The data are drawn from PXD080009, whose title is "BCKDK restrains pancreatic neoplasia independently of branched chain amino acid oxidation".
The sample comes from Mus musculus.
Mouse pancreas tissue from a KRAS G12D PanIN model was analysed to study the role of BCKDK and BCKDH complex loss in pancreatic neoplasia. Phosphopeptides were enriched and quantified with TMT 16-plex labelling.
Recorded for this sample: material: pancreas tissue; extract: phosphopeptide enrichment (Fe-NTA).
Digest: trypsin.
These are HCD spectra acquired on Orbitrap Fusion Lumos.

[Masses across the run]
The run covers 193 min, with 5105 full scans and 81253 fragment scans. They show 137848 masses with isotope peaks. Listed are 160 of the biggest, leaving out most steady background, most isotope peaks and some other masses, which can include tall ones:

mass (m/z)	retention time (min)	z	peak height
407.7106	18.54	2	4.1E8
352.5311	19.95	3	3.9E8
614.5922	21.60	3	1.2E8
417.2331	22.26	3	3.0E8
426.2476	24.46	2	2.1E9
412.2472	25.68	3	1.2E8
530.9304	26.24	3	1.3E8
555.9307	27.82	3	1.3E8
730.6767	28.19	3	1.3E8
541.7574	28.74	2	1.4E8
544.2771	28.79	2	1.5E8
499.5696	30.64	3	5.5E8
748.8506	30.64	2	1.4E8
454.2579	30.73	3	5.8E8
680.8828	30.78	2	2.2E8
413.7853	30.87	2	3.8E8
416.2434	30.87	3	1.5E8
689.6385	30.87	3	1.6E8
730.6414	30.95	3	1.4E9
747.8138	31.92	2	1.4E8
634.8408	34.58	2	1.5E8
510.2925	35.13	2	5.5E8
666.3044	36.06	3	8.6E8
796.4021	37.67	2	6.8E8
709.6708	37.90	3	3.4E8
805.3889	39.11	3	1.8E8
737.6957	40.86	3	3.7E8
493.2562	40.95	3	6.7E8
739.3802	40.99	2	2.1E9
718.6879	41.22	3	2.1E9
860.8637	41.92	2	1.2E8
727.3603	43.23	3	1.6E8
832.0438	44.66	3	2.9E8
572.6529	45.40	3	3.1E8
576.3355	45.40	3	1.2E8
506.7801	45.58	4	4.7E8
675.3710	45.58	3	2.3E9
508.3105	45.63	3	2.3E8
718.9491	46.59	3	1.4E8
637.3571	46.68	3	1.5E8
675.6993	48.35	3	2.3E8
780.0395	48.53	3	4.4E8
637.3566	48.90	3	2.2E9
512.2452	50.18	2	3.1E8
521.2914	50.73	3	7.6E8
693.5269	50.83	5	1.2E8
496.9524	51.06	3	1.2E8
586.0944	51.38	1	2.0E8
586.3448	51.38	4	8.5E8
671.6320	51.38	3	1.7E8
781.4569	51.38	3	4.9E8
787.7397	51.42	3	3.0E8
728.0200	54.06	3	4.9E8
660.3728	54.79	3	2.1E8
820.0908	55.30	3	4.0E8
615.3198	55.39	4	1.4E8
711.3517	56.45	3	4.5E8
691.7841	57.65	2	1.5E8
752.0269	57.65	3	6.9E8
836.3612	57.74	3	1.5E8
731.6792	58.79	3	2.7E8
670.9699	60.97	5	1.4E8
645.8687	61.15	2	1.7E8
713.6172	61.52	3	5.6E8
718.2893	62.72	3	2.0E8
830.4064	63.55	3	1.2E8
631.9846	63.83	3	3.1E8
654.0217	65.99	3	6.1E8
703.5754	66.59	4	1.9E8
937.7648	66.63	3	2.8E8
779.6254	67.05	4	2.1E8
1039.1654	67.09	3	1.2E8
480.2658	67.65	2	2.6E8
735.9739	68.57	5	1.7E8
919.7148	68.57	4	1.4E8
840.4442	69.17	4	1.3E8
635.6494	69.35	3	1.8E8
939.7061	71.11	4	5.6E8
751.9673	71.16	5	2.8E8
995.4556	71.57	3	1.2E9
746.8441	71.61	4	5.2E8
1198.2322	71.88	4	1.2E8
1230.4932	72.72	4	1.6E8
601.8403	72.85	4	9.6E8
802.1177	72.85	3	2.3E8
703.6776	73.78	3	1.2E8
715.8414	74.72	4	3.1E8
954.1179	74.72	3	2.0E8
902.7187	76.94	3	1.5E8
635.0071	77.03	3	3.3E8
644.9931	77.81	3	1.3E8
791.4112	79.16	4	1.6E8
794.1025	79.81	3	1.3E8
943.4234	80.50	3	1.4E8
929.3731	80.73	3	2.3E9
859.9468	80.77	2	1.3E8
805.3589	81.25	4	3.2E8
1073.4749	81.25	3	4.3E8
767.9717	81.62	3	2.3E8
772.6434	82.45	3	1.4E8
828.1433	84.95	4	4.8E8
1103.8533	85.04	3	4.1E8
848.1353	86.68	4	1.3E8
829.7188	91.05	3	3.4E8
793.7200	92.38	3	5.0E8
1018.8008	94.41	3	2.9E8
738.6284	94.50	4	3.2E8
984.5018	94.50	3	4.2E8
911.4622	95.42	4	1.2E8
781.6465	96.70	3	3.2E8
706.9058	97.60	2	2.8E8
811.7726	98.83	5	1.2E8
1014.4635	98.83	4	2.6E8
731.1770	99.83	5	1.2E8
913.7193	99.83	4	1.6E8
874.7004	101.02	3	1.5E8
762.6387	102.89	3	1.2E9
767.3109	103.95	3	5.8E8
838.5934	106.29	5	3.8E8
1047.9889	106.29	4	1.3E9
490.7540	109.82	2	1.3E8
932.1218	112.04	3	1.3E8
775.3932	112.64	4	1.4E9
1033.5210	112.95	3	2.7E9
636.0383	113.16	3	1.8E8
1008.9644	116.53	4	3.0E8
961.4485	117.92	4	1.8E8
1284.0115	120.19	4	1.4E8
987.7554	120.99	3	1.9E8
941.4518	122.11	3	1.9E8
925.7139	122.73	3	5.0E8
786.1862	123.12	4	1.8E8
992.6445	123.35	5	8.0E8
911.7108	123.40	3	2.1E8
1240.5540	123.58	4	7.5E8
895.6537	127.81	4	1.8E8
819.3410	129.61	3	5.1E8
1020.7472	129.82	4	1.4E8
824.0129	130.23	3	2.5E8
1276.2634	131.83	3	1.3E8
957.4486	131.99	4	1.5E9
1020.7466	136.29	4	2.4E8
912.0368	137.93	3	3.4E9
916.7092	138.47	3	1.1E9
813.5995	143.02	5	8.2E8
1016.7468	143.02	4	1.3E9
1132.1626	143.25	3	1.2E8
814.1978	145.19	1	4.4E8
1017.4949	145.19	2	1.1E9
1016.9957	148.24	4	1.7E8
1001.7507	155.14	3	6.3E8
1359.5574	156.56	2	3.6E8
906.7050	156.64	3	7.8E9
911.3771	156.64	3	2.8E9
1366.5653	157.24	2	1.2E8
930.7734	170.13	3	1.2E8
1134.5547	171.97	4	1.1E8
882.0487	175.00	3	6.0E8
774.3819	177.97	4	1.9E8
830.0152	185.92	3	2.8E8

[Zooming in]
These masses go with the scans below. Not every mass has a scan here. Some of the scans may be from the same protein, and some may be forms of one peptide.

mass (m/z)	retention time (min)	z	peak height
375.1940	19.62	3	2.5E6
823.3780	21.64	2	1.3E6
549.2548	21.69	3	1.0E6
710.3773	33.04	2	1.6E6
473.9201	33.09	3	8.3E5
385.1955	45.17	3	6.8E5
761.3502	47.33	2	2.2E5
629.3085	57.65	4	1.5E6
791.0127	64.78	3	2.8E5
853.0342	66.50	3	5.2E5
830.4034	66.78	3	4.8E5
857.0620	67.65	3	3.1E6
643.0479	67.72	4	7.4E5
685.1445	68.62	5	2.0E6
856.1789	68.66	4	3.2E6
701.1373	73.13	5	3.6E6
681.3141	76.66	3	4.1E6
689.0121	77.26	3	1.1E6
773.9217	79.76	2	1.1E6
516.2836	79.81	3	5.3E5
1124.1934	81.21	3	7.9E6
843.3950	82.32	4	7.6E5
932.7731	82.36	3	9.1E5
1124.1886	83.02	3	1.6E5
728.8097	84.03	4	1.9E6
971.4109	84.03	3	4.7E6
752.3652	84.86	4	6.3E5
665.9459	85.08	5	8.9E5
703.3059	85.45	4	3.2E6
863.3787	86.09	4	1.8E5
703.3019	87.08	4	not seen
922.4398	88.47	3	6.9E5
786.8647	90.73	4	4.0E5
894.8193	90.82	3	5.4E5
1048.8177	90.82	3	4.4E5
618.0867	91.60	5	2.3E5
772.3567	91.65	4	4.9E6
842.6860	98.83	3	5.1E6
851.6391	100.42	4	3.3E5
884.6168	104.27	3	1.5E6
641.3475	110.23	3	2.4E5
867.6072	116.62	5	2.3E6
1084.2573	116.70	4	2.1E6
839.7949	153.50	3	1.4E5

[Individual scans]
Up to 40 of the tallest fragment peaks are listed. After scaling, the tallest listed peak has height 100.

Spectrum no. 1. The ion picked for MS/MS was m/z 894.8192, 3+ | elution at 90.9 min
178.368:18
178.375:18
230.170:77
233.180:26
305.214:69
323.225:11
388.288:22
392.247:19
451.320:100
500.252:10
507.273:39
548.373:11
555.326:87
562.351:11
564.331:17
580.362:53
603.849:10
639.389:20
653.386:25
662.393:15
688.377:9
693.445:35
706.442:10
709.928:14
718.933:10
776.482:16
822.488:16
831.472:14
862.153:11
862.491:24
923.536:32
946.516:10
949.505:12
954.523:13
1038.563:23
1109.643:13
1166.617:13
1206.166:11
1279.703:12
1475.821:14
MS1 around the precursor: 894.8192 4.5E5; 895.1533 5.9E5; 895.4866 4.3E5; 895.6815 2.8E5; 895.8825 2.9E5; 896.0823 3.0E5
Hits:
1) [TMTpro]-SDTK[TMTpro]S[Phospho]PVLQDTEIEK[TMTpro] (prob. 95%)
Source protein: E3 ubiquitin-protein ligase RNF168 (Rnf168, Q80XJ2)
Peak identities: {"cleaved tag": 305.214, "b1": 392.247, "y1": 451.320, "b2": 507.273, "b5-H3PO4(2+)": 555.326, "y2-H2O": 562.351, "y2": 580.362, "b6-H3PO4(2+)": 603.849, "b7-H3PO4(2+)": 653.386, "y3": 693.445, "b8-H3PO4(2+)": 709.928, "y4": 822.488, "b10-H3PO4(2+)": 831.472, "p-H3PO4(3+)": 862.153, "p-H3PO4(3+) isotope": 862.491, "y5": 923.536, "b12-H3PO4(2+)": 946.516, "y6": 1038.563, "b5-H3PO4": 1109.643, "y7": 1166.617, "y8": 1279.703, "y10": 1475.821}

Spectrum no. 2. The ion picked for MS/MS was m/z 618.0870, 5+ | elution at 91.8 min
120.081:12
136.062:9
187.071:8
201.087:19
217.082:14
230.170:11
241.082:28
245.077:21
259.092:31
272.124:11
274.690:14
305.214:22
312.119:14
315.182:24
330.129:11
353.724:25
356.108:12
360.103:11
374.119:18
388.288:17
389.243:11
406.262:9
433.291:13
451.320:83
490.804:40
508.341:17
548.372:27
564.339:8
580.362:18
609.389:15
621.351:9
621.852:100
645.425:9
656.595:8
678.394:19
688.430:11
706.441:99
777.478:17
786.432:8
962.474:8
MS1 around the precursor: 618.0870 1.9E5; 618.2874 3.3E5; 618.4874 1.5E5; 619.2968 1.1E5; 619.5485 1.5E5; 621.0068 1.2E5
Hits:
1) [TMTpro]-QK[TMTpro]DFDISEQNDS[Phospho]S[Phospho]DEEK[TMTpro] (prob. 85%)
2) [TMTpro]-QK[TMTpro]DFDIS[Phospho]EQNDS[Phospho]SDEEK[TMTpro] (prob. 5%)
Source protein: DnaJ homolog subfamily C member 1 (Dnajc1, Q61712)
Peak identities, taking the likeliest candidate: {"immonium F": 120.081, "cleaved tag": 305.214, "internal DEE-H2O": 356.108, "internal DEE": 374.119, "b2(2+)": 433.291, "y1": 451.320, "b3(2+)": 490.804, "b4(2+)": 564.339, "y2": 580.362, "b5(2+)": 621.852, "b6(2+)": 678.394, "b8(2+)": 786.432}

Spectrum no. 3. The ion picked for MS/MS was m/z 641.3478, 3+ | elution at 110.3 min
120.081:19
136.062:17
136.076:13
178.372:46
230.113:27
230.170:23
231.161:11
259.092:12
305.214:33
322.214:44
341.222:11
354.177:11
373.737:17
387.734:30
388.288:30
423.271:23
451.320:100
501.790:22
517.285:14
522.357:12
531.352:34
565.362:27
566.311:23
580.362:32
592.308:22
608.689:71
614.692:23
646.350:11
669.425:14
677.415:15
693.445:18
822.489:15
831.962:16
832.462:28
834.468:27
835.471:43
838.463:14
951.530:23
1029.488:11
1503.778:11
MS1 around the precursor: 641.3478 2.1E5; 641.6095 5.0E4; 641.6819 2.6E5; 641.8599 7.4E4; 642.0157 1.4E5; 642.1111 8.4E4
Hits:
1) [TMTpro]-RIS[Phospho]MVEELEK[TMTpro] (prob. 99%)
Source protein: Lysine--tRNA ligase (Kars1, Q99MN1)
Peak identities: {"b1(2+)": 231.161, "internal EE": 259.092, "cleaved tag": 305.214, "b3-H3PO4(2+)": 322.214, "b4-H3PO4(2+)": 387.734, "y1": 451.320, "b6-H3PO4(2+)": 501.790, "y6-NH3(2+)": 517.285, "b7-H3PO4(2+)": 566.311, "y2": 580.362, "p-H3PO4(3+)": 608.689, "y3": 693.445, "y4": 822.489, "y5": 951.530}

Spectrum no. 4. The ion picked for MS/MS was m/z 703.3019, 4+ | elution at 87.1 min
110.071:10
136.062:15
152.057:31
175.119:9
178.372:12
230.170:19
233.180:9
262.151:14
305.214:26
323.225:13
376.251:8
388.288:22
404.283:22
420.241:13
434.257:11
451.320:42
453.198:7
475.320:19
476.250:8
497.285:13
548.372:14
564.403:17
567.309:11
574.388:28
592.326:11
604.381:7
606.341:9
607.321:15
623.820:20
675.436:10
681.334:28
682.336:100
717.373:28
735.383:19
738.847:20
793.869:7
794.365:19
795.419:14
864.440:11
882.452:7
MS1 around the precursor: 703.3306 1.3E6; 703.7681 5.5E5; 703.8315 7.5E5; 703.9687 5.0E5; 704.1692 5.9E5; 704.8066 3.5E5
Hits:
1) [TMTpro]-DFDISEQNDS[Phospho]S[Phospho]DEEK[TMTpro]QR (prob. 80%)
2) [TMTpro]-DFDIS[Phospho]EQNDS[Phospho]SDEEK[TMTpro]QR (prob. 5%)
Source protein: DnaJ homolog subfamily C member 1 (Dnajc1, Q61712)
Peak identities, taking the likeliest candidate: {"y1": 175.119, "cleaved tag": 305.214, "b1": 420.241, "y5(2+)": 497.285, "b2": 567.309, "b3": 682.336, "b4": 795.419, "b5-H2O": 864.440, "b5": 882.452}

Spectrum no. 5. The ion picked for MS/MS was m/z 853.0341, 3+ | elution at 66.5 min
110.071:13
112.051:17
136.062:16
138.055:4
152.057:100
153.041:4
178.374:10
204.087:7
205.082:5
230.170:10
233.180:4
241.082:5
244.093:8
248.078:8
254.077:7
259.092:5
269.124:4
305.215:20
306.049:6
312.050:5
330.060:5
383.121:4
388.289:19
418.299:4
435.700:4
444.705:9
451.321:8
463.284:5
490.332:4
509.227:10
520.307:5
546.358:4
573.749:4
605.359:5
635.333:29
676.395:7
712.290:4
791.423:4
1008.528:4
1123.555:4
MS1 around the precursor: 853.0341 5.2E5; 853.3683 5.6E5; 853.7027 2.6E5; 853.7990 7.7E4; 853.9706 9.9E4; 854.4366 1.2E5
Hits:
1) [TMTpro]-GTGDC[Carbamidomethyl]S[Phospho]DEEVDGK[TMTpro]ADGADA (prob. 90%)
Source protein: Myosin-9 (Myh9, Q8VDD5)
Peak identities: {"y2": 205.082, "cleaved tag": 305.215, "b2": 463.284, "b3": 520.307, "b4": 635.333, "y8": 1008.528, "y9": 1123.555}

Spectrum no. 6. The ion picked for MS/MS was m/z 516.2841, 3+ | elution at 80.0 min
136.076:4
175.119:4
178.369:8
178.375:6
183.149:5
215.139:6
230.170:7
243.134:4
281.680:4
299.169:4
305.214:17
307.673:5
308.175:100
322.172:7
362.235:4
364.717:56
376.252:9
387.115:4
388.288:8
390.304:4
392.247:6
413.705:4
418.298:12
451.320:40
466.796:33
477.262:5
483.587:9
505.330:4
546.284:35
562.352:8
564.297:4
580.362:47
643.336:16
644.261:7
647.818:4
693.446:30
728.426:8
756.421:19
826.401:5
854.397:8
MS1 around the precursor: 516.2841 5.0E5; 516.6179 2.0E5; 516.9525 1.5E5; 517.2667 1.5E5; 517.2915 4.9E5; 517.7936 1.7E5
Hits:
1) [TMTpro]-GDS[Phospho]PIIEK[TMTpro] (prob. 99%)
Source protein: PHD finger protein 11 (Phf11, A6H5X4)
Peak identities: {"y2-H2O(2+)": 281.680, "cleaved tag": 305.214, "b1": 362.235, "y1": 451.320, "b2": 477.262, "b3-H3PO4": 546.284, "y2-H2O": 562.352, "y2": 580.362, "b4-H3PO4": 643.336, "b3": 644.261, "y3": 693.446, "b5-H3PO4": 756.421, "a5": 826.401, "b5": 854.397}

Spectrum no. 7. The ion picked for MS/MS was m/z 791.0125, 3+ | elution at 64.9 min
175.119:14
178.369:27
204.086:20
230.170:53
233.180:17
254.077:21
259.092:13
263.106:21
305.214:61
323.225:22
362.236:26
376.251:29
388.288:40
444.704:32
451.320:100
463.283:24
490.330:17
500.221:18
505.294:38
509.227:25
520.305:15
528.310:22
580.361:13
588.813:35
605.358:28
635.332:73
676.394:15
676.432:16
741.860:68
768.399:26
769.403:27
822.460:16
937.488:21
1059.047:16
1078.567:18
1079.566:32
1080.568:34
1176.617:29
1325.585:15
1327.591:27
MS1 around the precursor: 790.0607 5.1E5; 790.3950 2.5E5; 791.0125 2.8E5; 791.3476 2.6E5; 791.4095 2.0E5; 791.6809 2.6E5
Compared with scan 5, the neutral mass is about 186.06 Da lighter. The peaks in common include scan 5's b2, b3 and b4. Shifted by that mass: that scan's y8 to 822.460 (y6 here), y9 to 937.488 (y7 here).
Hits:
1) [TMTpro]-GTGDC[Carbamidomethyl]S[Phospho]DEEVDGK[TMTpro]ADGA (prob. 90%)
Source protein: Myosin-9 (Myh9, Q8VDD5)
Peak identities: {"cleaved tag": 305.214, "b1": 362.236, "b2": 463.283, "b3": 520.305, "b4": 635.332, "y6": 822.460, "y7": 937.488}

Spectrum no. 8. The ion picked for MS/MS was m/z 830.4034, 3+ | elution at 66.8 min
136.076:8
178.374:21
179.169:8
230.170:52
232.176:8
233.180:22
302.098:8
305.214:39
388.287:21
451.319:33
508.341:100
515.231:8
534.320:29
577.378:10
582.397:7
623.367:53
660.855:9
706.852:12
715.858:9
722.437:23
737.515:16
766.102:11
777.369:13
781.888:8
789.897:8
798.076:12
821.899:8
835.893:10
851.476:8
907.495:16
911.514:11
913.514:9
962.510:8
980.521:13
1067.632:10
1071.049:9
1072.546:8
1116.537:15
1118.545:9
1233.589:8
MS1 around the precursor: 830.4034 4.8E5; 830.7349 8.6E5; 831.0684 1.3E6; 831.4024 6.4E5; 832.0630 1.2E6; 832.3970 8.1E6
Hits:
1) [TMTpro]-K[TMTpro]GTGDC[Carbamidomethyl]S[Phospho]DEEVDGK[TMTpro] (prob. 99%)
Source protein: Myosin-9 (Myh9, Q8VDD5)
Peak identities: {"cleaved tag": 305.214, "y1": 451.319, "y2": 508.341, "b5(2+)": 534.320, "y3": 623.367, "y4": 722.437, "b1": 737.515, "y5": 851.476, "y6-H2O": 962.510, "y6": 980.521, "b5": 1067.632}

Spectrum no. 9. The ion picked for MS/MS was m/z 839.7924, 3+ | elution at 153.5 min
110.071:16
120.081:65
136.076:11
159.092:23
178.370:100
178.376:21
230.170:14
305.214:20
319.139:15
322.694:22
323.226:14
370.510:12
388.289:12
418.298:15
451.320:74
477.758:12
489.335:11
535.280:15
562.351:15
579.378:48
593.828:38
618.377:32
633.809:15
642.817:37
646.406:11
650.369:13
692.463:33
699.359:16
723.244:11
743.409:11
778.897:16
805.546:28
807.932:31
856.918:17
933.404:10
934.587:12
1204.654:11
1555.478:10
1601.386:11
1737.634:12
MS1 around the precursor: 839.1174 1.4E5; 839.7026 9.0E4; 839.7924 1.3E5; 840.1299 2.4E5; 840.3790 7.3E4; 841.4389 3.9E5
Hits:
1) [TMTpro]-RNS[Phospho]LVNTDLWEIIQK[TMTpro] (prob. 98%)
Source protein: E3 ubiquitin-protein ligase RNF168 (Rnf168, Q80XJ2)
Peak identities: {"immonium W": 159.092, "cleaved tag": 305.214, "b3-H3PO4(2+)": 322.694, "y1": 451.320, "b5(2+)": 477.758, "y2-NH3": 562.351, "y2": 579.378, "b8-H3PO4(2+)": 593.828, "b8-H2O(2+)": 633.809, "b8(2+)": 642.817, "b9-H3PO4(2+)": 650.369, "y3": 692.463, "b9(2+)": 699.359, "b10-H3PO4(2+)": 743.409, "y4": 805.546, "b11-H3PO4(2+)": 807.932, "b11(2+)": 856.918, "y5": 934.587}

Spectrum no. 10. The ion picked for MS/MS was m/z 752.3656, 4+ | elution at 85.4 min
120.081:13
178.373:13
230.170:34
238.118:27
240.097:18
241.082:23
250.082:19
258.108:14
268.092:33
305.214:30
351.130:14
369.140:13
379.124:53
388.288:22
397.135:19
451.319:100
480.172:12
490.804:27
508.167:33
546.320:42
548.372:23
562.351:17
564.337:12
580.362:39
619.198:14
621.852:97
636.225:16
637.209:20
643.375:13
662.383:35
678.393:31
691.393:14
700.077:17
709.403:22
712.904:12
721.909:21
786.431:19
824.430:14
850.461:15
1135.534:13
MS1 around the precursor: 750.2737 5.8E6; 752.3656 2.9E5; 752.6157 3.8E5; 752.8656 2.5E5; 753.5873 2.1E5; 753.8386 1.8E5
Against scan 2, the neutral mass is about 79.97 Da lighter. The peaks in common include scan 2's b3(2+), b4(2+), b5(2+), b6(2+), b8(2+), y1 and y2.
Hits:
1) [TMTpro]-QK[TMTpro]DFDISEQNDSS[Phospho]DEEK[TMTpro] (prob. 50%)
2) [TMTpro]-QK[TMTpro]DFDISEQNDS[Phospho]SDEEK[TMTpro] (prob. 45%)
Source protein: DnaJ homolog subfamily C member 1 (Dnajc1, Q61712)
Peak identities, taking the likeliest candidate: {"immonium F": 120.081, "internal EQ-H2O": 240.097, "internal EQ": 258.108, "cleaved tag": 305.214, "y1": 451.319, "b3(2+)": 490.804, "y2-H2O": 562.351, "b4(2+)": 564.337, "y2": 580.362, "b5(2+)": 621.852, "b6(2+)": 678.393, "y3-H2O": 691.393, "y3": 709.403, "b7-H2O(2+)": 712.904, "b7(2+)": 721.909, "b8(2+)": 786.431, "y4": 824.430, "b9(2+)": 850.461}

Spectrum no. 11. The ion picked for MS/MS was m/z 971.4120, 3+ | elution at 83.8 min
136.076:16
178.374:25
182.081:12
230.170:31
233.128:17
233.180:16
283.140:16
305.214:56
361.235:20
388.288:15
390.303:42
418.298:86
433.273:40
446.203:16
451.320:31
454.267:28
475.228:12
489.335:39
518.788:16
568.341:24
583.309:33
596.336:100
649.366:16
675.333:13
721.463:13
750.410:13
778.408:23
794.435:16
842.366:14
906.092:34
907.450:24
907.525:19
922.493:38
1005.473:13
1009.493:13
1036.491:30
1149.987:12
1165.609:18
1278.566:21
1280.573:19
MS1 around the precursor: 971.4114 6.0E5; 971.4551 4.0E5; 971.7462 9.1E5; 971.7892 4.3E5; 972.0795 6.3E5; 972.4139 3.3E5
Hits:
1) [TMTpro]-IAC[Carbamidomethyl]EEEFS[Phospho]DS[Phospho]DEEGEGGRK[TMTpro] (prob. 99%)
Source protein: Histone deacetylase 1 (Hdac1, O09106)
Peak identities: {"cleaved tag": 305.214, "y4(2+)": 361.235, "a1": 390.303, "b1": 418.298, "y1": 451.320, "y6(2+)": 454.267, "b2": 489.335, "y7(2+)": 518.788, "y8(2+)": 583.309, "b3": 649.366, "y10-H3PO4(2+)": 675.333, "y4": 721.463, "a4": 750.410, "b4": 778.408, "b5": 907.450, "y6": 907.525, "b6": 1036.491, "y8": 1165.609}

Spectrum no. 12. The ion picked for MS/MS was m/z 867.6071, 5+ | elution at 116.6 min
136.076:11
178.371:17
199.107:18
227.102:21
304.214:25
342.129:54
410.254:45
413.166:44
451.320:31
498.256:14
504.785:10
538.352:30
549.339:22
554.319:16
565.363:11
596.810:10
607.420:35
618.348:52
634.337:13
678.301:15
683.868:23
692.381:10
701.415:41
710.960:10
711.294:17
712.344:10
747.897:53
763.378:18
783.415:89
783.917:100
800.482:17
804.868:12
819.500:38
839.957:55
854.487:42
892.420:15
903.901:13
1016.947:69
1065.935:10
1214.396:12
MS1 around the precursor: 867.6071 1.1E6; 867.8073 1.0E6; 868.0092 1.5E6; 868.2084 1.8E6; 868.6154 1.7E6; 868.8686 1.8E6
Hits:
1) [TMTpro]-MLPHAPGVQMQAIPEDAIPEES[Phospho]GDEDEEDPDK[TMTpro]R (prob. 90%)
Source protein: Histone deacetylase 1 (Hdac1, O09106)
Peak identities: {"internal PE-CO": 199.107, "internal PE": 227.102, "y2(2+)": 304.214, "internal PED": 342.129, "y4(2+)": 410.254, "internal PEDA": 413.166, "b7(2+)": 504.785, "b2": 549.339, "b8(2+)": 554.319, "y7(2+)": 596.810, "y2": 607.420, "b9(2+)": 618.348, "b10(2+)": 683.868, "y15(3+)": 710.960, "y15(3+) isotope": 711.294, "b11(2+)": 747.897, "b12(2+)": 783.415, "b12(2+) isotope": 783.917, "y11(2+)": 804.868, "y4": 819.500, "b13(2+)": 839.957, "b5": 854.487, "y13-H3PO4(2+)": 903.901, "y15-H3PO4(2+)": 1016.947, "y15(2+)": 1065.935}

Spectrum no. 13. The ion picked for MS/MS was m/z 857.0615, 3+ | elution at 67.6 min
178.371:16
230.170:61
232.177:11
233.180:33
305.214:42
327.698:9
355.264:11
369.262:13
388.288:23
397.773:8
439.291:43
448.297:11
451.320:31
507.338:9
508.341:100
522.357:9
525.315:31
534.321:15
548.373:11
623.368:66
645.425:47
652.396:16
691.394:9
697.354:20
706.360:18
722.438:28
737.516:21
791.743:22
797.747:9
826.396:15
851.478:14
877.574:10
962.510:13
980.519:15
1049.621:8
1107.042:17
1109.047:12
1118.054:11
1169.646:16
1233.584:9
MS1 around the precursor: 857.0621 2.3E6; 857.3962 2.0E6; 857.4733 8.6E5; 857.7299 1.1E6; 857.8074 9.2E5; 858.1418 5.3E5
Compared with scan 8, this peptide measures about 79.97 Da heavier. The peaks in common include scan 8's b1, y1, y2, y3, y4, y5 and y6.
Hits:
1) [TMTpro]-K[TMTpro]GT[Phospho]GDC[Carbamidomethyl]S[Phospho]DEEVDGK[TMTpro] (prob. 99%)
Source protein: Myosin-9 (Myh9, Q8VDD5)
Peak identities: {"cleaved tag": 305.214, "b1(2+)": 369.262, "b2(2+)": 397.773, "b3-H3PO4(2+)": 439.291, "y1": 451.320, "y2": 508.341, "b5-H3PO4(2+)": 525.315, "y3": 623.368, "y4": 722.438, "b1": 737.516, "y5": 851.478, "b3-H3PO4": 877.574, "y6-H2O": 962.510, "y6": 980.519, "b5-H3PO4": 1049.621}

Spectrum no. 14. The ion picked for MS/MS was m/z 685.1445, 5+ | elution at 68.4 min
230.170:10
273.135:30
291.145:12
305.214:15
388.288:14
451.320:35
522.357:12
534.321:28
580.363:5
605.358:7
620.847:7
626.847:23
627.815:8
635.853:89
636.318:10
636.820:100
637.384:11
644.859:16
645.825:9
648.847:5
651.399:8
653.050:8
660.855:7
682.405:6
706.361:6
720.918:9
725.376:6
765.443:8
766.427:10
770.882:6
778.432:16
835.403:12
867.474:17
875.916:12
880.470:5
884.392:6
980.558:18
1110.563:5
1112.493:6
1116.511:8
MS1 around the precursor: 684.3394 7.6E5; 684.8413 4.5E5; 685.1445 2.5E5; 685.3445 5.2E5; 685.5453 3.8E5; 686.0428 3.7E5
Hits:
1) [TMTpro]-K[TMTpro]GTGDC[Carbamidomethyl]S[Phospho]DEEVDGK[TMTpro]ADGADAK[TMTpro] (prob. 98%)
Source protein: Myosin-9 (Myh9, Q8VDD5)
Peak identities: {"cleaved tag": 305.214, "y1": 451.320, "y2": 522.357, "b5(2+)": 534.321, "internal DGK[TMTpro]": 605.358, "y3": 637.384, "b7-H3PO4(2+)": 648.847, "b8-H3PO4(2+)": 706.361, "y9(2+)": 720.918, "y5": 765.443, "b9-H3PO4(2+)": 770.882, "y10(2+)": 778.432, "b10-H3PO4(2+)": 835.403, "y6": 880.470, "b10(2+)": 884.392}

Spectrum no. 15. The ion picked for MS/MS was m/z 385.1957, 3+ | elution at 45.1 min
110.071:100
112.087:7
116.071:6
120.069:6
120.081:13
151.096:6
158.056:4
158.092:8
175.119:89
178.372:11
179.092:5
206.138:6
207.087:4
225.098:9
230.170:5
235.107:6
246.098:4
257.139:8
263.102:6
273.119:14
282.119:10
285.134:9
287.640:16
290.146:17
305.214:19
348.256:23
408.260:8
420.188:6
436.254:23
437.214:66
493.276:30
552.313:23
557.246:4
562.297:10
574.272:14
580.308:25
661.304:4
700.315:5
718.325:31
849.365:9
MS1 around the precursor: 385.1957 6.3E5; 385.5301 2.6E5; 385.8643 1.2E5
Hits:
1) [TMTpro]-MGSHFDR (prob. 99%)
Source protein: Ubiquitin-ribosomal protein eS31 fusion protein (Rps27a, P62983)
Peak identities: {"immonium H": 110.071, "immonium R-NH3": 112.087, "immonium F": 120.081, "y1-NH3": 158.092, "y1": 175.119, "internal SH-H2O": 207.087, "internal SH": 225.098, "internal FD-CO": 235.107, "internal HF-CO": 257.139, "internal FD": 263.102, "y2-NH3": 273.119, "internal GSH": 282.119, "internal HF": 285.134, "y4(2+)": 287.640, "y2": 290.146, "cleaved tag": 305.214, "a1": 408.260, "y3-NH3": 420.188, "b1": 436.254, "y3": 437.214, "b2": 493.276, "a3": 552.313, "y4-NH3": 557.246, "b3-H2O": 562.297, "y4": 574.272, "b3": 580.308, "y5": 661.304, "y6-H2O": 700.315, "y6": 718.325}

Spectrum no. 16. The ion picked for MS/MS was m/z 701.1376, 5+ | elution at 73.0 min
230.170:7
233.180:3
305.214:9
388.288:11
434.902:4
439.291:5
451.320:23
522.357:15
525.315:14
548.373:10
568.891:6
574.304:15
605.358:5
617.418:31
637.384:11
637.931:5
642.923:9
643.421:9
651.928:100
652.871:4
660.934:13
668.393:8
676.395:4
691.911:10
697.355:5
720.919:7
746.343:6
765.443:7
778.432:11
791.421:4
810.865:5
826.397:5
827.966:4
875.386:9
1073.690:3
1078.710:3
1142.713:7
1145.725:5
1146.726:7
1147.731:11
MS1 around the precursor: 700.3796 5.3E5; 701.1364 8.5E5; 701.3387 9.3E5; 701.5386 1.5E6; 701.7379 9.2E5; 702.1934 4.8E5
Compared with scan 14, the neutral mass is about 79.97 Da heavier. The peaks in common include scan 14's y1, y2, y3, y5, y9(2+) and y10(2+). Moved by the same mass, divided by the ion's charge: scan 14's b5(2+) to 574.304.
Hits:
1) [TMTpro]-K[TMTpro]GT[Phospho]GDC[Carbamidomethyl]S[Phospho]DEEVDGK[TMTpro]ADGADAK[TMTpro] (prob. 99%)
Source protein: Myosin-9 (Myh9, Q8VDD5)
Peak identities: {"cleaved tag": 305.214, "b3-H3PO4(2+)": 439.291, "y1": 451.320, "y2": 522.357, "b5-H3PO4(2+)": 525.315, "b5(2+)": 574.304, "internal DGK[TMTpro]": 605.358, "y3": 637.384, "internal DGK[TMTpro]A": 676.395, "y9(2+)": 720.919, "b8-H3PO4(2+)": 746.343, "y5": 765.443, "y10(2+)": 778.432, "b9-H3PO4(2+)": 810.865, "y11(2+)": 827.966, "b10-H3PO4(2+)": 875.386}

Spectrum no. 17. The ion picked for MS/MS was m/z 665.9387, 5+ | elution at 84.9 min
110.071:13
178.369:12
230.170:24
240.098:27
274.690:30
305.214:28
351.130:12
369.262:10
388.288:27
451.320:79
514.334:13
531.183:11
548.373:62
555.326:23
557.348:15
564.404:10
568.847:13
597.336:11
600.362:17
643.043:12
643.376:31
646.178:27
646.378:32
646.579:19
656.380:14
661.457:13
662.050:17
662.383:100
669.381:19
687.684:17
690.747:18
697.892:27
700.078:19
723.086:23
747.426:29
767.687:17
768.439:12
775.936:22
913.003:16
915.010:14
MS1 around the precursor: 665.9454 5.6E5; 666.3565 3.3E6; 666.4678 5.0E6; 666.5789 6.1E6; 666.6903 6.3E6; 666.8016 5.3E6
Hits:
1) [TMTpro]-QK[TMTpro]EDVEGVGTSDGEGAAGLS[Phospho]SDPK[TMTpro] (prob. 35%)
2) [TMTpro]-QK[TMTpro]EDVEGVGTSDGEGAAGLSS[Phospho]DPK[TMTpro] (prob. 30%)
3) [TMTpro]-QK[TMTpro]EDVEGVGTS[Phospho]DGEGAAGLSSDPK[TMTpro] (prob. 20%)
4) [TMTpro]-QK[TMTpro]EDVEGVGT[Phospho]SDGEGAAGLSSDPK[TMTpro] (prob. 5%)
Source protein: Anaphase-promoting complex subunit CDC26 (Cdc26, Q99JP4)
Peak identities, taking the likeliest candidate: {"y2(2+)": 274.690, "cleaved tag": 305.214, "y1": 451.320, "y2": 548.373, "b4(2+)": 555.326, "y3-NH3": 646.378, "b6(2+)": 669.381, "b7(2+)": 697.892, "b8(2+)": 747.426, "b9(2+)": 775.936}

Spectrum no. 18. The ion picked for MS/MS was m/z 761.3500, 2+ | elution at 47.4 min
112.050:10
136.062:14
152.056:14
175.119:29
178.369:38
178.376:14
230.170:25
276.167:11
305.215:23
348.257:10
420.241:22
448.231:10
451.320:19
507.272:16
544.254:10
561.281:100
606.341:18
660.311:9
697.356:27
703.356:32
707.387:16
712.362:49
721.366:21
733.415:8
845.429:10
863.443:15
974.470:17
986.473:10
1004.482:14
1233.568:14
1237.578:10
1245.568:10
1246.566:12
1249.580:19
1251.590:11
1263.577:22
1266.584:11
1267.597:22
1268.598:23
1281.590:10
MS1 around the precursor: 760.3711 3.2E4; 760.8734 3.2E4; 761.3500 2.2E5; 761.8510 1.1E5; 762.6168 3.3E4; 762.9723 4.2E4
Hits:
1) [TMTpro]-DSVTSS[Phospho]PGMTR (prob. 90%)
2) [TMTpro]-DSVTS[Phospho]SPGMTR (prob. 10%)
Source protein: DnaJ homolog subfamily C member 1 (Dnajc1, Q61712)
Peak identities, taking the likeliest candidate: {"y1": 175.119, "y2": 276.167, "cleaved tag": 305.215, "b1": 420.241, "b2": 507.272, "y5-NH3": 544.254, "y5": 561.281, "b3": 606.341, "b4": 707.387, "p-H3PO4(2+)": 712.362, "b6-H3PO4": 863.443, "y10-H3PO4": 1004.482}

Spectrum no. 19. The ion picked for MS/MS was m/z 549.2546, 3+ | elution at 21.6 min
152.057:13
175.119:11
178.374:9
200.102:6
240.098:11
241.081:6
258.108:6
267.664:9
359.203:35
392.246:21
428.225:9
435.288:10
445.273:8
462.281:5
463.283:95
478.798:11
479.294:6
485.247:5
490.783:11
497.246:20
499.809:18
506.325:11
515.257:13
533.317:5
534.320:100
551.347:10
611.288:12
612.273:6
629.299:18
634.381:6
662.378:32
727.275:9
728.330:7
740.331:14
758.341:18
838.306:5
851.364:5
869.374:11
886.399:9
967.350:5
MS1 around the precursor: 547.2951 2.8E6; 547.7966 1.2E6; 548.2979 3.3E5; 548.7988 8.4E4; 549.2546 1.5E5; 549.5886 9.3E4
Hits:
1) [TMTpro]-SAAQQENSS[Phospho]PSR (prob. 95%)
Source protein: CDKN2A-interacting protein (Cdkn2aip, Q8BI72)
Peak identities: {"y1": 175.119, "internal AQ": 200.102, "internal QE-H2O": 240.098, "internal QE": 258.108, "y3": 359.203, "b1": 392.246, "y4-H3PO4": 428.225, "a2": 435.288, "b2-H2O": 445.273, "b2": 463.283, "a3": 506.325, "y5-H3PO4": 515.257, "b3": 534.320, "y6-H3PO4": 629.299, "a4": 634.381, "b4": 662.378, "y6": 727.275, "y7-H3PO4": 758.341, "y7-H2O": 838.306, "y8-H3PO4": 886.399, "y8-NH3": 967.350}

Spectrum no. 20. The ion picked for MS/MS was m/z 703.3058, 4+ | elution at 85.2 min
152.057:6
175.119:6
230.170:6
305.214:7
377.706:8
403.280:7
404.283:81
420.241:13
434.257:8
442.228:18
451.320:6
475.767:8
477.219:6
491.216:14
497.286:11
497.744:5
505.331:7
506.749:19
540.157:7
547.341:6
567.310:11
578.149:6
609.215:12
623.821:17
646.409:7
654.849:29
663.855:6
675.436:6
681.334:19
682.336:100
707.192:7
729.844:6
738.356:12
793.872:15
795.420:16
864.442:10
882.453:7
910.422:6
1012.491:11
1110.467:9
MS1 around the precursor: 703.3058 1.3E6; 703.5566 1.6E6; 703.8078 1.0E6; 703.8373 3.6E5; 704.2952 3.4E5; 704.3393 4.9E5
Hits:
1) [TMTpro]-DFDISEQNDS[Phospho]S[Phospho]DEEK[TMTpro]QR (prob. 80%)
2) [TMTpro]-DFDIS[Phospho]EQNDS[Phospho]SDEEK[TMTpro]QR (prob. 5%)
Source protein: DnaJ homolog subfamily C member 1 (Dnajc1, Q61712)
Peak identities, taking the likeliest candidate: {"y1": 175.119, "cleaved tag": 305.214, "b1": 420.241, "y5(2+)": 497.286, "b2": 567.310, "b3": 682.336, "b4": 795.420, "b5-H2O": 864.442, "b5": 882.453}

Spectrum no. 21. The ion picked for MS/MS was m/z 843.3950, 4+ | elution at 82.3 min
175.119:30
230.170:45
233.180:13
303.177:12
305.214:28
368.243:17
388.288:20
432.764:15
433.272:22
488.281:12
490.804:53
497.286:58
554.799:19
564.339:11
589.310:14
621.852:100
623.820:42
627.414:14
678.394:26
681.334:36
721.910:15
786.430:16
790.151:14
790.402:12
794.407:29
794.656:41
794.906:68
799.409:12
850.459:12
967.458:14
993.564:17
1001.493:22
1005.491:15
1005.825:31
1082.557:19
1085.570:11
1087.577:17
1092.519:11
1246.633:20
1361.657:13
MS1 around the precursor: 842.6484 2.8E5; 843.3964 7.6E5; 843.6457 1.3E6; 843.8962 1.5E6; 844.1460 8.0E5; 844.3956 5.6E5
Compared with scan 2, the neutral mass is about 284.15 Da heavier. Shared peaks include scan 2's b3(2+), b4(2+), b5(2+), b6(2+) and b8(2+).
Hits:
1) [TMTpro]-QK[TMTpro]DFDISEQNDS[Phospho]S[Phospho]DEEK[TMTpro]QR (prob. 99%)
Source protein: DnaJ homolog subfamily C member 1 (Dnajc1, Q61712)
Peak identities: {"y1": 175.119, "y2": 303.177, "cleaved tag": 305.214, "y3(2+)": 368.243, "y4(2+)": 432.764, "b1": 433.272, "y5-H2O(2+)": 488.281, "b3(2+)": 490.804, "y5(2+)": 497.286, "y6(2+)": 554.799, "b4(2+)": 564.339, "y7-H3PO4(2+)": 589.310, "b5(2+)": 621.852, "b6(2+)": 678.394, "b7(2+)": 721.910, "b8(2+)": 786.430, "b9(2+)": 850.459, "y5": 993.564}

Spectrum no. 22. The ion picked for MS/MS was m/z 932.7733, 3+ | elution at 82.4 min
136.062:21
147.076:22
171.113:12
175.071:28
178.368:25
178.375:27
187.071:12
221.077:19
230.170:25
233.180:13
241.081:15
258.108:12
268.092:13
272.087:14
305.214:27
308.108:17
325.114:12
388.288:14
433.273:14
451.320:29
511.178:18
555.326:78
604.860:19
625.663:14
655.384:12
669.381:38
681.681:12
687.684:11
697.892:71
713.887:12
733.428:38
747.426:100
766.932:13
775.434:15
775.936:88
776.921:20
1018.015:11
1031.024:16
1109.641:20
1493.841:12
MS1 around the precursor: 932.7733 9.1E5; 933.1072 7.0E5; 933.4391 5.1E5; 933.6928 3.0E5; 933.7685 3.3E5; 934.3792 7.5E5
Hits:
1) [TMTpro]-QK[TMTpro]EDVEGVGTS[Phospho]DGEGAAGLSSD (prob. 55%)
2) [TMTpro]-QK[TMTpro]EDVEGVGT[Phospho]SDGEGAAGLSSD (prob. 30%)
3) [TMTpro]-QK[TMTpro]EDVEGVGTSDGEGAAGLS[Phospho]SD (prob. 5%)
Source protein: Anaphase-promoting complex subunit CDC26 (Cdc26, Q99JP4)
Peak identities, taking the likeliest candidate: {"internal SS-CO": 147.076, "internal GL": 171.113, "internal SS": 175.071, "internal EG": 187.071, "y2": 221.077, "internal EGA": 258.108, "cleaved tag": 305.214, "y3": 308.108, "b1": 433.273, "b4(2+)": 555.326, "b5(2+)": 604.860, "b6(2+)": 669.381, "b7(2+)": 697.892, "b8(2+)": 747.426, "b9-H2O(2+)": 766.932, "b9(2+)": 775.936, "b4": 1109.641, "b8": 1493.841}

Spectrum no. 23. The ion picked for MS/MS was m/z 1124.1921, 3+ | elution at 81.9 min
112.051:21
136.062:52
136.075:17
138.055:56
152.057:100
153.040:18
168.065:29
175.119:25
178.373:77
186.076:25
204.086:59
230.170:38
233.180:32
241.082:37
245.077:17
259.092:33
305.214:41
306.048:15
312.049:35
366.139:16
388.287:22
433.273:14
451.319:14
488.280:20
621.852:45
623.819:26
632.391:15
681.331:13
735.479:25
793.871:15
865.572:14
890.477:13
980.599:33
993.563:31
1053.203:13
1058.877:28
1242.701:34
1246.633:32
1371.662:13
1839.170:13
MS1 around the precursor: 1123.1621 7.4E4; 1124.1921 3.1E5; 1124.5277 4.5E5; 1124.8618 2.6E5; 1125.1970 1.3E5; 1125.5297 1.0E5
Same neutral mass as scan 21, at another charge and at about the same time. Recurring here: that scan's b1, b5(2+), y1 and y5.
Hits:
1) [TMTpro]-QK[TMTpro]DFDISEQNDS[Phospho]S[Phospho]DEEK[TMTpro]QR (prob. 50%)
2) [TMTpro]-QK[TMTpro]DFDIS[Phospho]EQNDS[Phospho]SDEEK[TMTpro]QR (prob. 25%)
3) [TMTpro]-QK[TMTpro]DFDIS[Phospho]EQNDSS[Phospho]DEEK[TMTpro]QR (prob. 10%)
Source protein: DnaJ homolog subfamily C member 1 (Dnajc1, Q61712)
Peak identities, taking the likeliest candidate: {"y1": 175.119, "cleaved tag": 305.214, "b1": 433.273, "y5-H2O(2+)": 488.280, "b5(2+)": 621.852, "y3": 735.479, "b2": 865.572, "b3": 980.599, "y5": 993.563, "b5": 1242.701}

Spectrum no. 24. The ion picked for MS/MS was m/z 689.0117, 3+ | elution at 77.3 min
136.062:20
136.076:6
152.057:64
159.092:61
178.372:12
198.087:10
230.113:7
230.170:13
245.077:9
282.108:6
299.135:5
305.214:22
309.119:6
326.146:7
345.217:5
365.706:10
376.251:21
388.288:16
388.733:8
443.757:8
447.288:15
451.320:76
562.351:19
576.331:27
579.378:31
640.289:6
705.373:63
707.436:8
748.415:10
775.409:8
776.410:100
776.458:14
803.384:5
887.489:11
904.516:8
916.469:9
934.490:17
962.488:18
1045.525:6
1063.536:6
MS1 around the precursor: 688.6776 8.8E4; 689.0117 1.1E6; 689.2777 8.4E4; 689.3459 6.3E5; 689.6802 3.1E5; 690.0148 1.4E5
Hits:
1) [TMTpro]-AAEEAWTQS[Phospho]QQK[TMTpro] (prob. 99%)
Source protein: DnaJ homolog subfamily C member 1 (Dnajc1, Q61712)
Peak identities: {"immonium W": 159.092, "internal TQ": 230.113, "cleaved tag": 305.214, "b1": 376.251, "y4-H3PO4(2+)": 388.733, "b2": 447.288, "y1": 451.320, "y2-NH3": 562.351, "b3": 576.331, "y2": 579.378, "b4": 705.373, "y3": 707.436, "a5": 748.415, "b5": 776.410, "y4-H3PO4": 776.458, "y5-H3PO4": 904.516, "a6": 934.490, "b6": 962.488, "b7-H2O": 1045.525, "b7": 1063.536}

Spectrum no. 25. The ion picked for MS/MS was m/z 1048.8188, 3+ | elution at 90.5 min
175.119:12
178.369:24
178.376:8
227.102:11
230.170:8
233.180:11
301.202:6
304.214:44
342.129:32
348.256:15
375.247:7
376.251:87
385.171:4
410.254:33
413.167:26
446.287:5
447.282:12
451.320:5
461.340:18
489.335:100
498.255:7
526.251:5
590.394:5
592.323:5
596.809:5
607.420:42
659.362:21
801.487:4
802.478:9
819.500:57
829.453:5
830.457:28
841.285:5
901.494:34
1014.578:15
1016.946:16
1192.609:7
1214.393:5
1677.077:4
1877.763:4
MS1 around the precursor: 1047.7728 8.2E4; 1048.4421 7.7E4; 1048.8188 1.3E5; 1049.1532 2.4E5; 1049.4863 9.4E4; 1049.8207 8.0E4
Relative to scan 12, this peptide measures about 1189.56 Da lighter. The peaks in common include that scan's y2, y2(2+), y4, y4(2+) and y7(2+).
Hits:
1) [TMTpro]-AIPEDAIPEES[Phospho]GDEDEEDPDK[TMTpro]R (prob. 90%)
Source protein: Histone deacetylase 1 (Hdac1, O09106)
Peak identities: {"y1": 175.119, "internal PE": 227.102, "y2(2+)": 304.214, "internal PED": 342.129, "a1": 348.256, "b1": 376.251, "y4(2+)": 410.254, "internal PEDA": 413.167, "a2": 461.340, "b2": 489.335, "internal PEDAI": 526.251, "y2-NH3": 590.394, "y7(2+)": 596.809, "y2": 607.420, "y4-H2O": 801.487, "y4-NH3": 802.478, "y4": 819.500, "b5": 830.457, "b6": 901.494, "b7": 1014.578, "y15-H3PO4(2+)": 1016.946, "y7": 1192.609}

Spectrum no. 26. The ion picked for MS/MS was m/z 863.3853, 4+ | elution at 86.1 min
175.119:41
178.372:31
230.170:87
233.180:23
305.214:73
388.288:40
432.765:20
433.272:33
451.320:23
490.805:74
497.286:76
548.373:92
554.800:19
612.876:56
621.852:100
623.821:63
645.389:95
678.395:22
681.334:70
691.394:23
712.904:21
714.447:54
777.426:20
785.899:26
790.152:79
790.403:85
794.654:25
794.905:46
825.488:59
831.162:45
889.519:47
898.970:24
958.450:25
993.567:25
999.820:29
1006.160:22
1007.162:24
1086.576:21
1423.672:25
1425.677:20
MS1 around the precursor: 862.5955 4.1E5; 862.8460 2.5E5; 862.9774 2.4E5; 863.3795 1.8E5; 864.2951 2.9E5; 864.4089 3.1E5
Against scan 21, this peptide measures about 79.96 Da heavier. The peaks in common include scan 21's b3(2+), b5(2+), b6(2+), y1, y4(2+), y5, y5(2+) and y6(2+).
Hits:
1) [TMTpro]-QK[TMTpro]DFDIS[Phospho]EQNDS[Phospho]S[Phospho]DEEK[TMTpro]QR (prob. 98%)
Source protein: DnaJ homolog subfamily C member 1 (Dnajc1, Q61712)
Peak identities: {"y1": 175.119, "cleaved tag": 305.214, "y4(2+)": 432.765, "b1": 433.272, "b3(2+)": 490.805, "y5(2+)": 497.286, "y6(2+)": 554.800, "b5(2+)": 621.852, "b6(2+)": 678.395, "internal EEK[TMTpro]": 691.394, "b7-H3PO4(2+)": 712.904, "b8-H3PO4(2+)": 777.426, "y5": 993.567}

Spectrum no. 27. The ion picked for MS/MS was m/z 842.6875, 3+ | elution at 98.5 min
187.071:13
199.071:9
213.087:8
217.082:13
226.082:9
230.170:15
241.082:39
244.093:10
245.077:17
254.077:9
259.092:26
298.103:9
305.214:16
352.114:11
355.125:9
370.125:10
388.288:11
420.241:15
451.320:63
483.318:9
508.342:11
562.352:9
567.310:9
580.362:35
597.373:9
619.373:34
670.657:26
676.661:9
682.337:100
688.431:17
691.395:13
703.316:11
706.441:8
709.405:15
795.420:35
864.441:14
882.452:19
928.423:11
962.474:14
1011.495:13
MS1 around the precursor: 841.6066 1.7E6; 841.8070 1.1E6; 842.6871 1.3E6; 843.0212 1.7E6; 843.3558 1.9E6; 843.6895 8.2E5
Hits:
1) [TMTpro]-DFDISEQNDS[Phospho]S[Phospho]DEEK[TMTpro] (prob. 99%)
Source protein: DnaJ homolog subfamily C member 1 (Dnajc1, Q61712)
Peak identities: {"internal SE-H2O": 199.071, "internal SE": 217.082, "internal EE-H2O": 241.082, "internal DE": 245.077, "internal EE": 259.092, "cleaved tag": 305.214, "b1": 420.241, "y1": 451.320, "y2-H2O": 562.352, "b2": 567.310, "y2": 580.362, "b3": 682.337, "y3-H2O": 691.395, "y3": 709.405, "b4": 795.420, "b5-H2O": 864.441, "b5": 882.452, "b6": 1011.495}

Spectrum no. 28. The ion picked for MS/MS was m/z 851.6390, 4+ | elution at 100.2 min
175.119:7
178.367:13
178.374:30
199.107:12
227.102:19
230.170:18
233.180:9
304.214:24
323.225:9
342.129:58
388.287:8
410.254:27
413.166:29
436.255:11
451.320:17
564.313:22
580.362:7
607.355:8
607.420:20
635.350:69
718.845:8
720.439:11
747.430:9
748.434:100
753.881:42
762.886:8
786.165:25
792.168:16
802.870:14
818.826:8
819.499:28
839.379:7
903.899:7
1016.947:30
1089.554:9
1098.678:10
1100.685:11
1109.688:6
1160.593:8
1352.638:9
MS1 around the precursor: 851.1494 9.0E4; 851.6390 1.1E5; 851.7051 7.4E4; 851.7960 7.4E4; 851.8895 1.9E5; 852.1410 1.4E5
Relative to scan 25, this peptide measures about 259.09 Da heavier. The peaks in common include that scan's y1, y2, y2(2+), y4 and y4(2+). Moved by the same mass: that scan's b1 to 635.350 (b3 here), b2 to 748.434 (b4 here), b5 to 1089.554 (b7 here), b6 to 1160.593 (b8 here).
Hits:
1) [TMTpro]-MQAIPEDAIPEES[Phospho]GDEDEEDPDK[TMTpro]R (prob. 99%)
Source protein: Histone deacetylase 1 (Hdac1, O09106)
Peak identities: {"y1": 175.119, "internal PE-CO": 199.107, "internal PE": 227.102, "y2(2+)": 304.214, "internal PED": 342.129, "y4(2+)": 410.254, "internal PEDA": 413.166, "b1": 436.255, "b2": 564.313, "a3": 607.355, "y2": 607.420, "b3": 635.350, "y9(2+)": 718.845, "a4": 720.439, "b4": 748.434, "y4": 819.499, "y12-H3PO4(2+)": 839.379, "y13-H3PO4(2+)": 903.899, "y15-H3PO4(2+)": 1016.947, "b7": 1089.554, "b8": 1160.593}

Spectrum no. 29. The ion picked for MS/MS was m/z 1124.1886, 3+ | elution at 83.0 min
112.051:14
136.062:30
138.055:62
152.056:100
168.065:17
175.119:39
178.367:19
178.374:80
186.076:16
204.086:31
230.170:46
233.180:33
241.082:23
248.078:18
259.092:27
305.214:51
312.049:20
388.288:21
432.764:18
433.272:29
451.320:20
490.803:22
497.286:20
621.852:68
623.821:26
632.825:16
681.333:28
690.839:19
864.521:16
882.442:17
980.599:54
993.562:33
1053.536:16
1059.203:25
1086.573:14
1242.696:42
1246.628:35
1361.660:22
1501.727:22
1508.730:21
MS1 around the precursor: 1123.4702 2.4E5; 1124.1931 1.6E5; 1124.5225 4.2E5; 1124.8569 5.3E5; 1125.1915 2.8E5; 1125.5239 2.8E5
Same neutral mass as scan 21, in a different charge state. A modification may sit on another residue here, which would move the fragments between the two sites. The peaks in common include scan 21's b1, b3(2+), b5(2+), y1, y4(2+), y5 and y5(2+).
Hits:
1) [TMTpro]-QK[TMTpro]DFDIS[Phospho]EQNDS[Phospho]SDEEK[TMTpro]QR (prob. 55%)
2) [TMTpro]-QK[TMTpro]DFDIS[Phospho]EQNDSS[Phospho]DEEK[TMTpro]QR (prob. 25%)
3) [TMTpro]-QK[TMTpro]DFDISEQNDS[Phospho]S[Phospho]DEEK[TMTpro]QR (prob. 5%)
Source protein: DnaJ homolog subfamily C member 1 (Dnajc1, Q61712)
Peak identities, taking the likeliest candidate: {"y1": 175.119, "cleaved tag": 305.214, "y4(2+)": 432.764, "b1": 433.272, "b3(2+)": 490.803, "y5(2+)": 497.286, "b5(2+)": 621.852, "y8-H3PO4(2+)": 632.825, "y4": 864.521, "b3": 980.599, "y5": 993.562, "b5": 1242.696}

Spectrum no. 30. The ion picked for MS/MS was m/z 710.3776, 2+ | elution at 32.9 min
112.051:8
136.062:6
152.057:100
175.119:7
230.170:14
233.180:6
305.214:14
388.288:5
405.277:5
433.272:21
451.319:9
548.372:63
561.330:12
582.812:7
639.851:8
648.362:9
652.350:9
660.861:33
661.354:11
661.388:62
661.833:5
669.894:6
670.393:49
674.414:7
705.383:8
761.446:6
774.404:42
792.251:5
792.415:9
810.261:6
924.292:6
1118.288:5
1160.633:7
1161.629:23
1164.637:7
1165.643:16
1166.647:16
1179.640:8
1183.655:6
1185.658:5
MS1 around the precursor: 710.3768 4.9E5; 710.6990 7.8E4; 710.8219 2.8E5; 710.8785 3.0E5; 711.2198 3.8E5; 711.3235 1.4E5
Hits:
1) [TMTpro]-QQSGS[Phospho]PK[TMTpro] (prob. 99%)
Source protein: CDKN2A-interacting protein (Cdkn2aip, Q8BI72)
Peak identities: {"cleaved tag": 305.214, "a1": 405.277, "b1": 433.272, "y1": 451.319, "y2": 548.372, "b2": 561.330, "b3": 648.362, "p-H3PO4(2+)": 661.388, "y4-H3PO4": 674.414, "b4": 705.383, "y5-H3PO4": 761.446, "b5-H3PO4": 774.404}

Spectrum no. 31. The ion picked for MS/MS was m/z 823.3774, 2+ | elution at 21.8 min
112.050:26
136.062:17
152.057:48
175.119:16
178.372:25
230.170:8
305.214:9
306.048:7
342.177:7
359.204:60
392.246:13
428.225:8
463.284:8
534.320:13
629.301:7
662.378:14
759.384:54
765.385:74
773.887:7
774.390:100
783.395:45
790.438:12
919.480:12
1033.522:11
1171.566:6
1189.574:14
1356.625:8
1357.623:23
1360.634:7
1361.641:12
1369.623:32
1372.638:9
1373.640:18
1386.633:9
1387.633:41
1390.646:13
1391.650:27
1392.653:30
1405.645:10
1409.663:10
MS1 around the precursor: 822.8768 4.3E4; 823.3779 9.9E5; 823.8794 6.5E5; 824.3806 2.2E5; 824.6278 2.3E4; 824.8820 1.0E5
The same neutral mass as scan 19, in a different charge state and at about the same time. Recurring here: that scan's b1, b2, b3, b4, y1 and y3.
Hits:
1) [TMTpro]-SAAQQENSS[Phospho]PSR (prob. 98%)
Source protein: CDKN2A-interacting protein (Cdkn2aip, Q8BI72)
Peak identities: {"y1": 175.119, "cleaved tag": 305.214, "y3-NH3": 342.177, "y3": 359.204, "b1": 392.246, "y4-H3PO4": 428.225, "b2": 463.284, "b3": 534.320, "y6-H3PO4": 629.301, "b4": 662.378, "p-H3PO4(2+)": 774.390, "b5": 790.438, "b6": 919.480, "b7": 1033.522, "b9-H3PO4": 1189.574}

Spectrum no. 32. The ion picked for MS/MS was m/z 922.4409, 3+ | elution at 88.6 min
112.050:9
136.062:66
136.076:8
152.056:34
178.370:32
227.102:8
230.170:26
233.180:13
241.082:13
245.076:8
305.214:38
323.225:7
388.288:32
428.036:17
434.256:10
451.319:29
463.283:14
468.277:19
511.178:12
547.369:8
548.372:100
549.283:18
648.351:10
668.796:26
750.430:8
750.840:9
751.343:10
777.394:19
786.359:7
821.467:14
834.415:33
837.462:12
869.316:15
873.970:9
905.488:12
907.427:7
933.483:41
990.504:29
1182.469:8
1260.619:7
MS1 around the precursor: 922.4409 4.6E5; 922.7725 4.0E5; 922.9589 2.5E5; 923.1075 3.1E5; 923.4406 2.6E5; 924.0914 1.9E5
Hits:
1) [TMTpro]-EDVEGVGTS[Phospho]DGEGAAGLSSDPK[TMTpro] (prob. 70%)
2) [TMTpro]-EDVEGVGT[Phospho]SDGEGAAGLSSDPK[TMTpro] (prob. 25%)
Source protein: Anaphase-promoting complex subunit CDC26 (Cdc26, Q99JP4)
Peak identities, taking the likeliest candidate: {"cleaved tag": 305.214, "b1": 434.256, "y1": 451.319, "y2": 548.372, "b2": 549.283, "b3": 648.351, "y4": 750.430, "b4": 777.394, "b5": 834.415, "y5": 837.462, "a6": 905.488, "b6": 933.483, "b7": 990.504}

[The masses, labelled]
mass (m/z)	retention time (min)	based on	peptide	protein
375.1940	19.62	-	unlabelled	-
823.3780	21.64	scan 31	[TMTpro]-SAAQQENSS[Phospho]PSR	Cdkn2aip
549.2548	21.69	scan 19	[TMTpro]-SAAQQENSS[Phospho]PSR	Cdkn2aip
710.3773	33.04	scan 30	[TMTpro]-QQSGS[Phospho]PK[TMTpro]	Cdkn2aip
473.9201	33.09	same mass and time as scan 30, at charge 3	[TMTpro]-QQSGS[Phospho]PK[TMTpro]	Cdkn2aip
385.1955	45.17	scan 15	[TMTpro]-MGSHFDR	Rps27a
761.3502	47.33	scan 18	[TMTpro]-DSVTSS[Phospho]PGMTR (site uncertain)	Dnajc1
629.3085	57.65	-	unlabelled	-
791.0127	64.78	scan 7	[TMTpro]-GTGDC[Carbamidomethyl]S[Phospho]DEEVDGK[TMTpro]ADGA	Myh9
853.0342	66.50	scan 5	[TMTpro]-GTGDC[Carbamidomethyl]S[Phospho]DEEVDGK[TMTpro]ADGADA	Myh9
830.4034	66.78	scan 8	[TMTpro]-K[TMTpro]GTGDC[Carbamidomethyl]S[Phospho]DEEVDGK[TMTpro]	Myh9
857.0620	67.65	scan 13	[TMTpro]-K[TMTpro]GT[Phospho]GDC[Carbamidomethyl]S[Phospho]DEEVDGK[TMTpro]	Myh9
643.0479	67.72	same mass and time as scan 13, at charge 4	[TMTpro]-K[TMTpro]GT[Phospho]GDC[Carbamidomethyl]S[Phospho]DEEVDGK[TMTpro]	Myh9
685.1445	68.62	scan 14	[TMTpro]-K[TMTpro]GTGDC[Carbamidomethyl]S[Phospho]DEEVDGK[TMTpro]ADGADAK[TMTpro]	Myh9
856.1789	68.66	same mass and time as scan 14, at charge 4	[TMTpro]-K[TMTpro]GTGDC[Carbamidomethyl]S[Phospho]DEEVDGK[TMTpro]ADGADAK[TMTpro]	Myh9
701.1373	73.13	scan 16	[TMTpro]-K[TMTpro]GT[Phospho]GDC[Carbamidomethyl]S[Phospho]DEEVDGK[TMTpro]ADGADAK[TMTpro]	Myh9
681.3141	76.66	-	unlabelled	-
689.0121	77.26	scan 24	[TMTpro]-AAEEAWTQS[Phospho]QQK[TMTpro]	Dnajc1
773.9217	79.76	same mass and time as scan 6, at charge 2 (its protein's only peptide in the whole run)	[TMTpro]-GDS[Phospho]PIIEK[TMTpro]	Phf11 (rests on one peptide)
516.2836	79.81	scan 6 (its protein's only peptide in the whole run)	[TMTpro]-GDS[Phospho]PIIEK[TMTpro]	Phf11 (rests on one peptide)
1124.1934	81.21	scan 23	[TMTpro]-QK[TMTpro]DFDISEQNDS[Phospho]S[Phospho]DEEK[TMTpro]QR (site uncertain)	Dnajc1
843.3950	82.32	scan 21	[TMTpro]-QK[TMTpro]DFDISEQNDS[Phospho]S[Phospho]DEEK[TMTpro]QR	Dnajc1
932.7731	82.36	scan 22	[TMTpro]-QK[TMTpro]EDVEGVGTS[Phospho]DGEGAAGLSSD (site uncertain)	Cdc26
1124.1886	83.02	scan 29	[TMTpro]-QK[TMTpro]DFDIS[Phospho]EQNDS[Phospho]SDEEK[TMTpro]QR (site uncertain)	Dnajc1
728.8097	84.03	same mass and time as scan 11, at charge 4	[TMTpro]-IAC[Carbamidomethyl]EEEFS[Phospho]DS[Phospho]DEEGEGGRK[TMTpro]	Hdac1
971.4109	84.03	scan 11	[TMTpro]-IAC[Carbamidomethyl]EEEFS[Phospho]DS[Phospho]DEEGEGGRK[TMTpro]	Hdac1
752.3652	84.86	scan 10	[TMTpro]-QK[TMTpro]DFDISEQNDSS[Phospho]DEEK[TMTpro] (site uncertain)	Dnajc1
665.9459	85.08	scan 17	[TMTpro]-QK[TMTpro]EDVEGVGTSDGEGAAGLS[Phospho]SDPK[TMTpro] (site uncertain)	Cdc26
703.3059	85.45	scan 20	[TMTpro]-DFDISEQNDS[Phospho]S[Phospho]DEEK[TMTpro]QR (site uncertain)	Dnajc1
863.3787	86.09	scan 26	[TMTpro]-QK[TMTpro]DFDIS[Phospho]EQNDS[Phospho]S[Phospho]DEEK[TMTpro]QR	Dnajc1
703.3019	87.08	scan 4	[TMTpro]-DFDISEQNDS[Phospho]S[Phospho]DEEK[TMTpro]QR (site uncertain)	Dnajc1
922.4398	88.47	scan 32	[TMTpro]-EDVEGVGTS[Phospho]DGEGAAGLSSDPK[TMTpro] (site uncertain)	Cdc26
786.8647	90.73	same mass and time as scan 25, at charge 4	[TMTpro]-AIPEDAIPEES[Phospho]GDEDEEDPDK[TMTpro]R	Hdac1
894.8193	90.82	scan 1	[TMTpro]-SDTK[TMTpro]S[Phospho]PVLQDTEIEK[TMTpro]	Rnf168
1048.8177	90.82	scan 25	[TMTpro]-AIPEDAIPEES[Phospho]GDEDEEDPDK[TMTpro]R	Hdac1
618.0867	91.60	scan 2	[TMTpro]-QK[TMTpro]DFDISEQNDS[Phospho]S[Phospho]DEEK[TMTpro] (site uncertain)	Dnajc1
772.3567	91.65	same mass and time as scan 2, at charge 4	[TMTpro]-QK[TMTpro]DFDISEQNDS[Phospho]S[Phospho]DEEK[TMTpro] (site uncertain)	Dnajc1
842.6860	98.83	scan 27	[TMTpro]-DFDISEQNDS[Phospho]S[Phospho]DEEK[TMTpro]	Dnajc1
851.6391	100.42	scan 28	[TMTpro]-MQAIPEDAIPEES[Phospho]GDEDEEDPDK[TMTpro]R	Hdac1
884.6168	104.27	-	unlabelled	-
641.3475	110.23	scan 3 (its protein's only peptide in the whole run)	[TMTpro]-RIS[Phospho]MVEELEK[TMTpro]	Kars1 (rests on one peptide)
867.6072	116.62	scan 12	[TMTpro]-MLPHAPGVQMQAIPEDAIPEES[Phospho]GDEDEEDPDK[TMTpro]R	Hdac1
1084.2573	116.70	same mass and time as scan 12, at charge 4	[TMTpro]-MLPHAPGVQMQAIPEDAIPEES[Phospho]GDEDEEDPDK[TMTpro]R	Hdac1
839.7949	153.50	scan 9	[TMTpro]-RNS[Phospho]LVNTDLWEIIQK[TMTpro]	Rnf168

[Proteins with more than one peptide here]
- Scans 1 and 9: 2 peptides of E3 ubiquitin-protein ligase RNF168 (Rnf168, Q80XJ2). These scans cover residues 68-82 and 258-272 of its 565 residues.
- Scans 2, 4, 10, 18, 20, 21, 23, 24, 26, 27 and 29: 6 peptides of DnaJ homolog subfamily C member 1 (Dnajc1, Q61712). These scans cover residues 374-384, 466-484 and 490-501 of its 552 residues.
- Scans 5, 7, 8, 13, 14 and 16: 4 peptides of Myosin-9 (Myh9, Q8VDD5). These scans cover residues 1937-1957 of its 1960 residues.
- Scans 11, 12, 25 and 28: 4 peptides of Histone deacetylase 1 (Hdac1, O09106). These scans cover residues 372-404 and 414-432 of its 482 residues.
- Scans 17, 22 and 32: 3 peptides of Anaphase-promoting complex subunit CDC26 (Cdc26, Q99JP4). These scans cover residues 32-55 of its 85 residues.
- Scans 19, 30 and 31: 2 peptides of CDKN2A-interacting protein (Cdkn2aip, Q8BI72). These scans cover residues 161-172 and 258-264 of its 563 residues.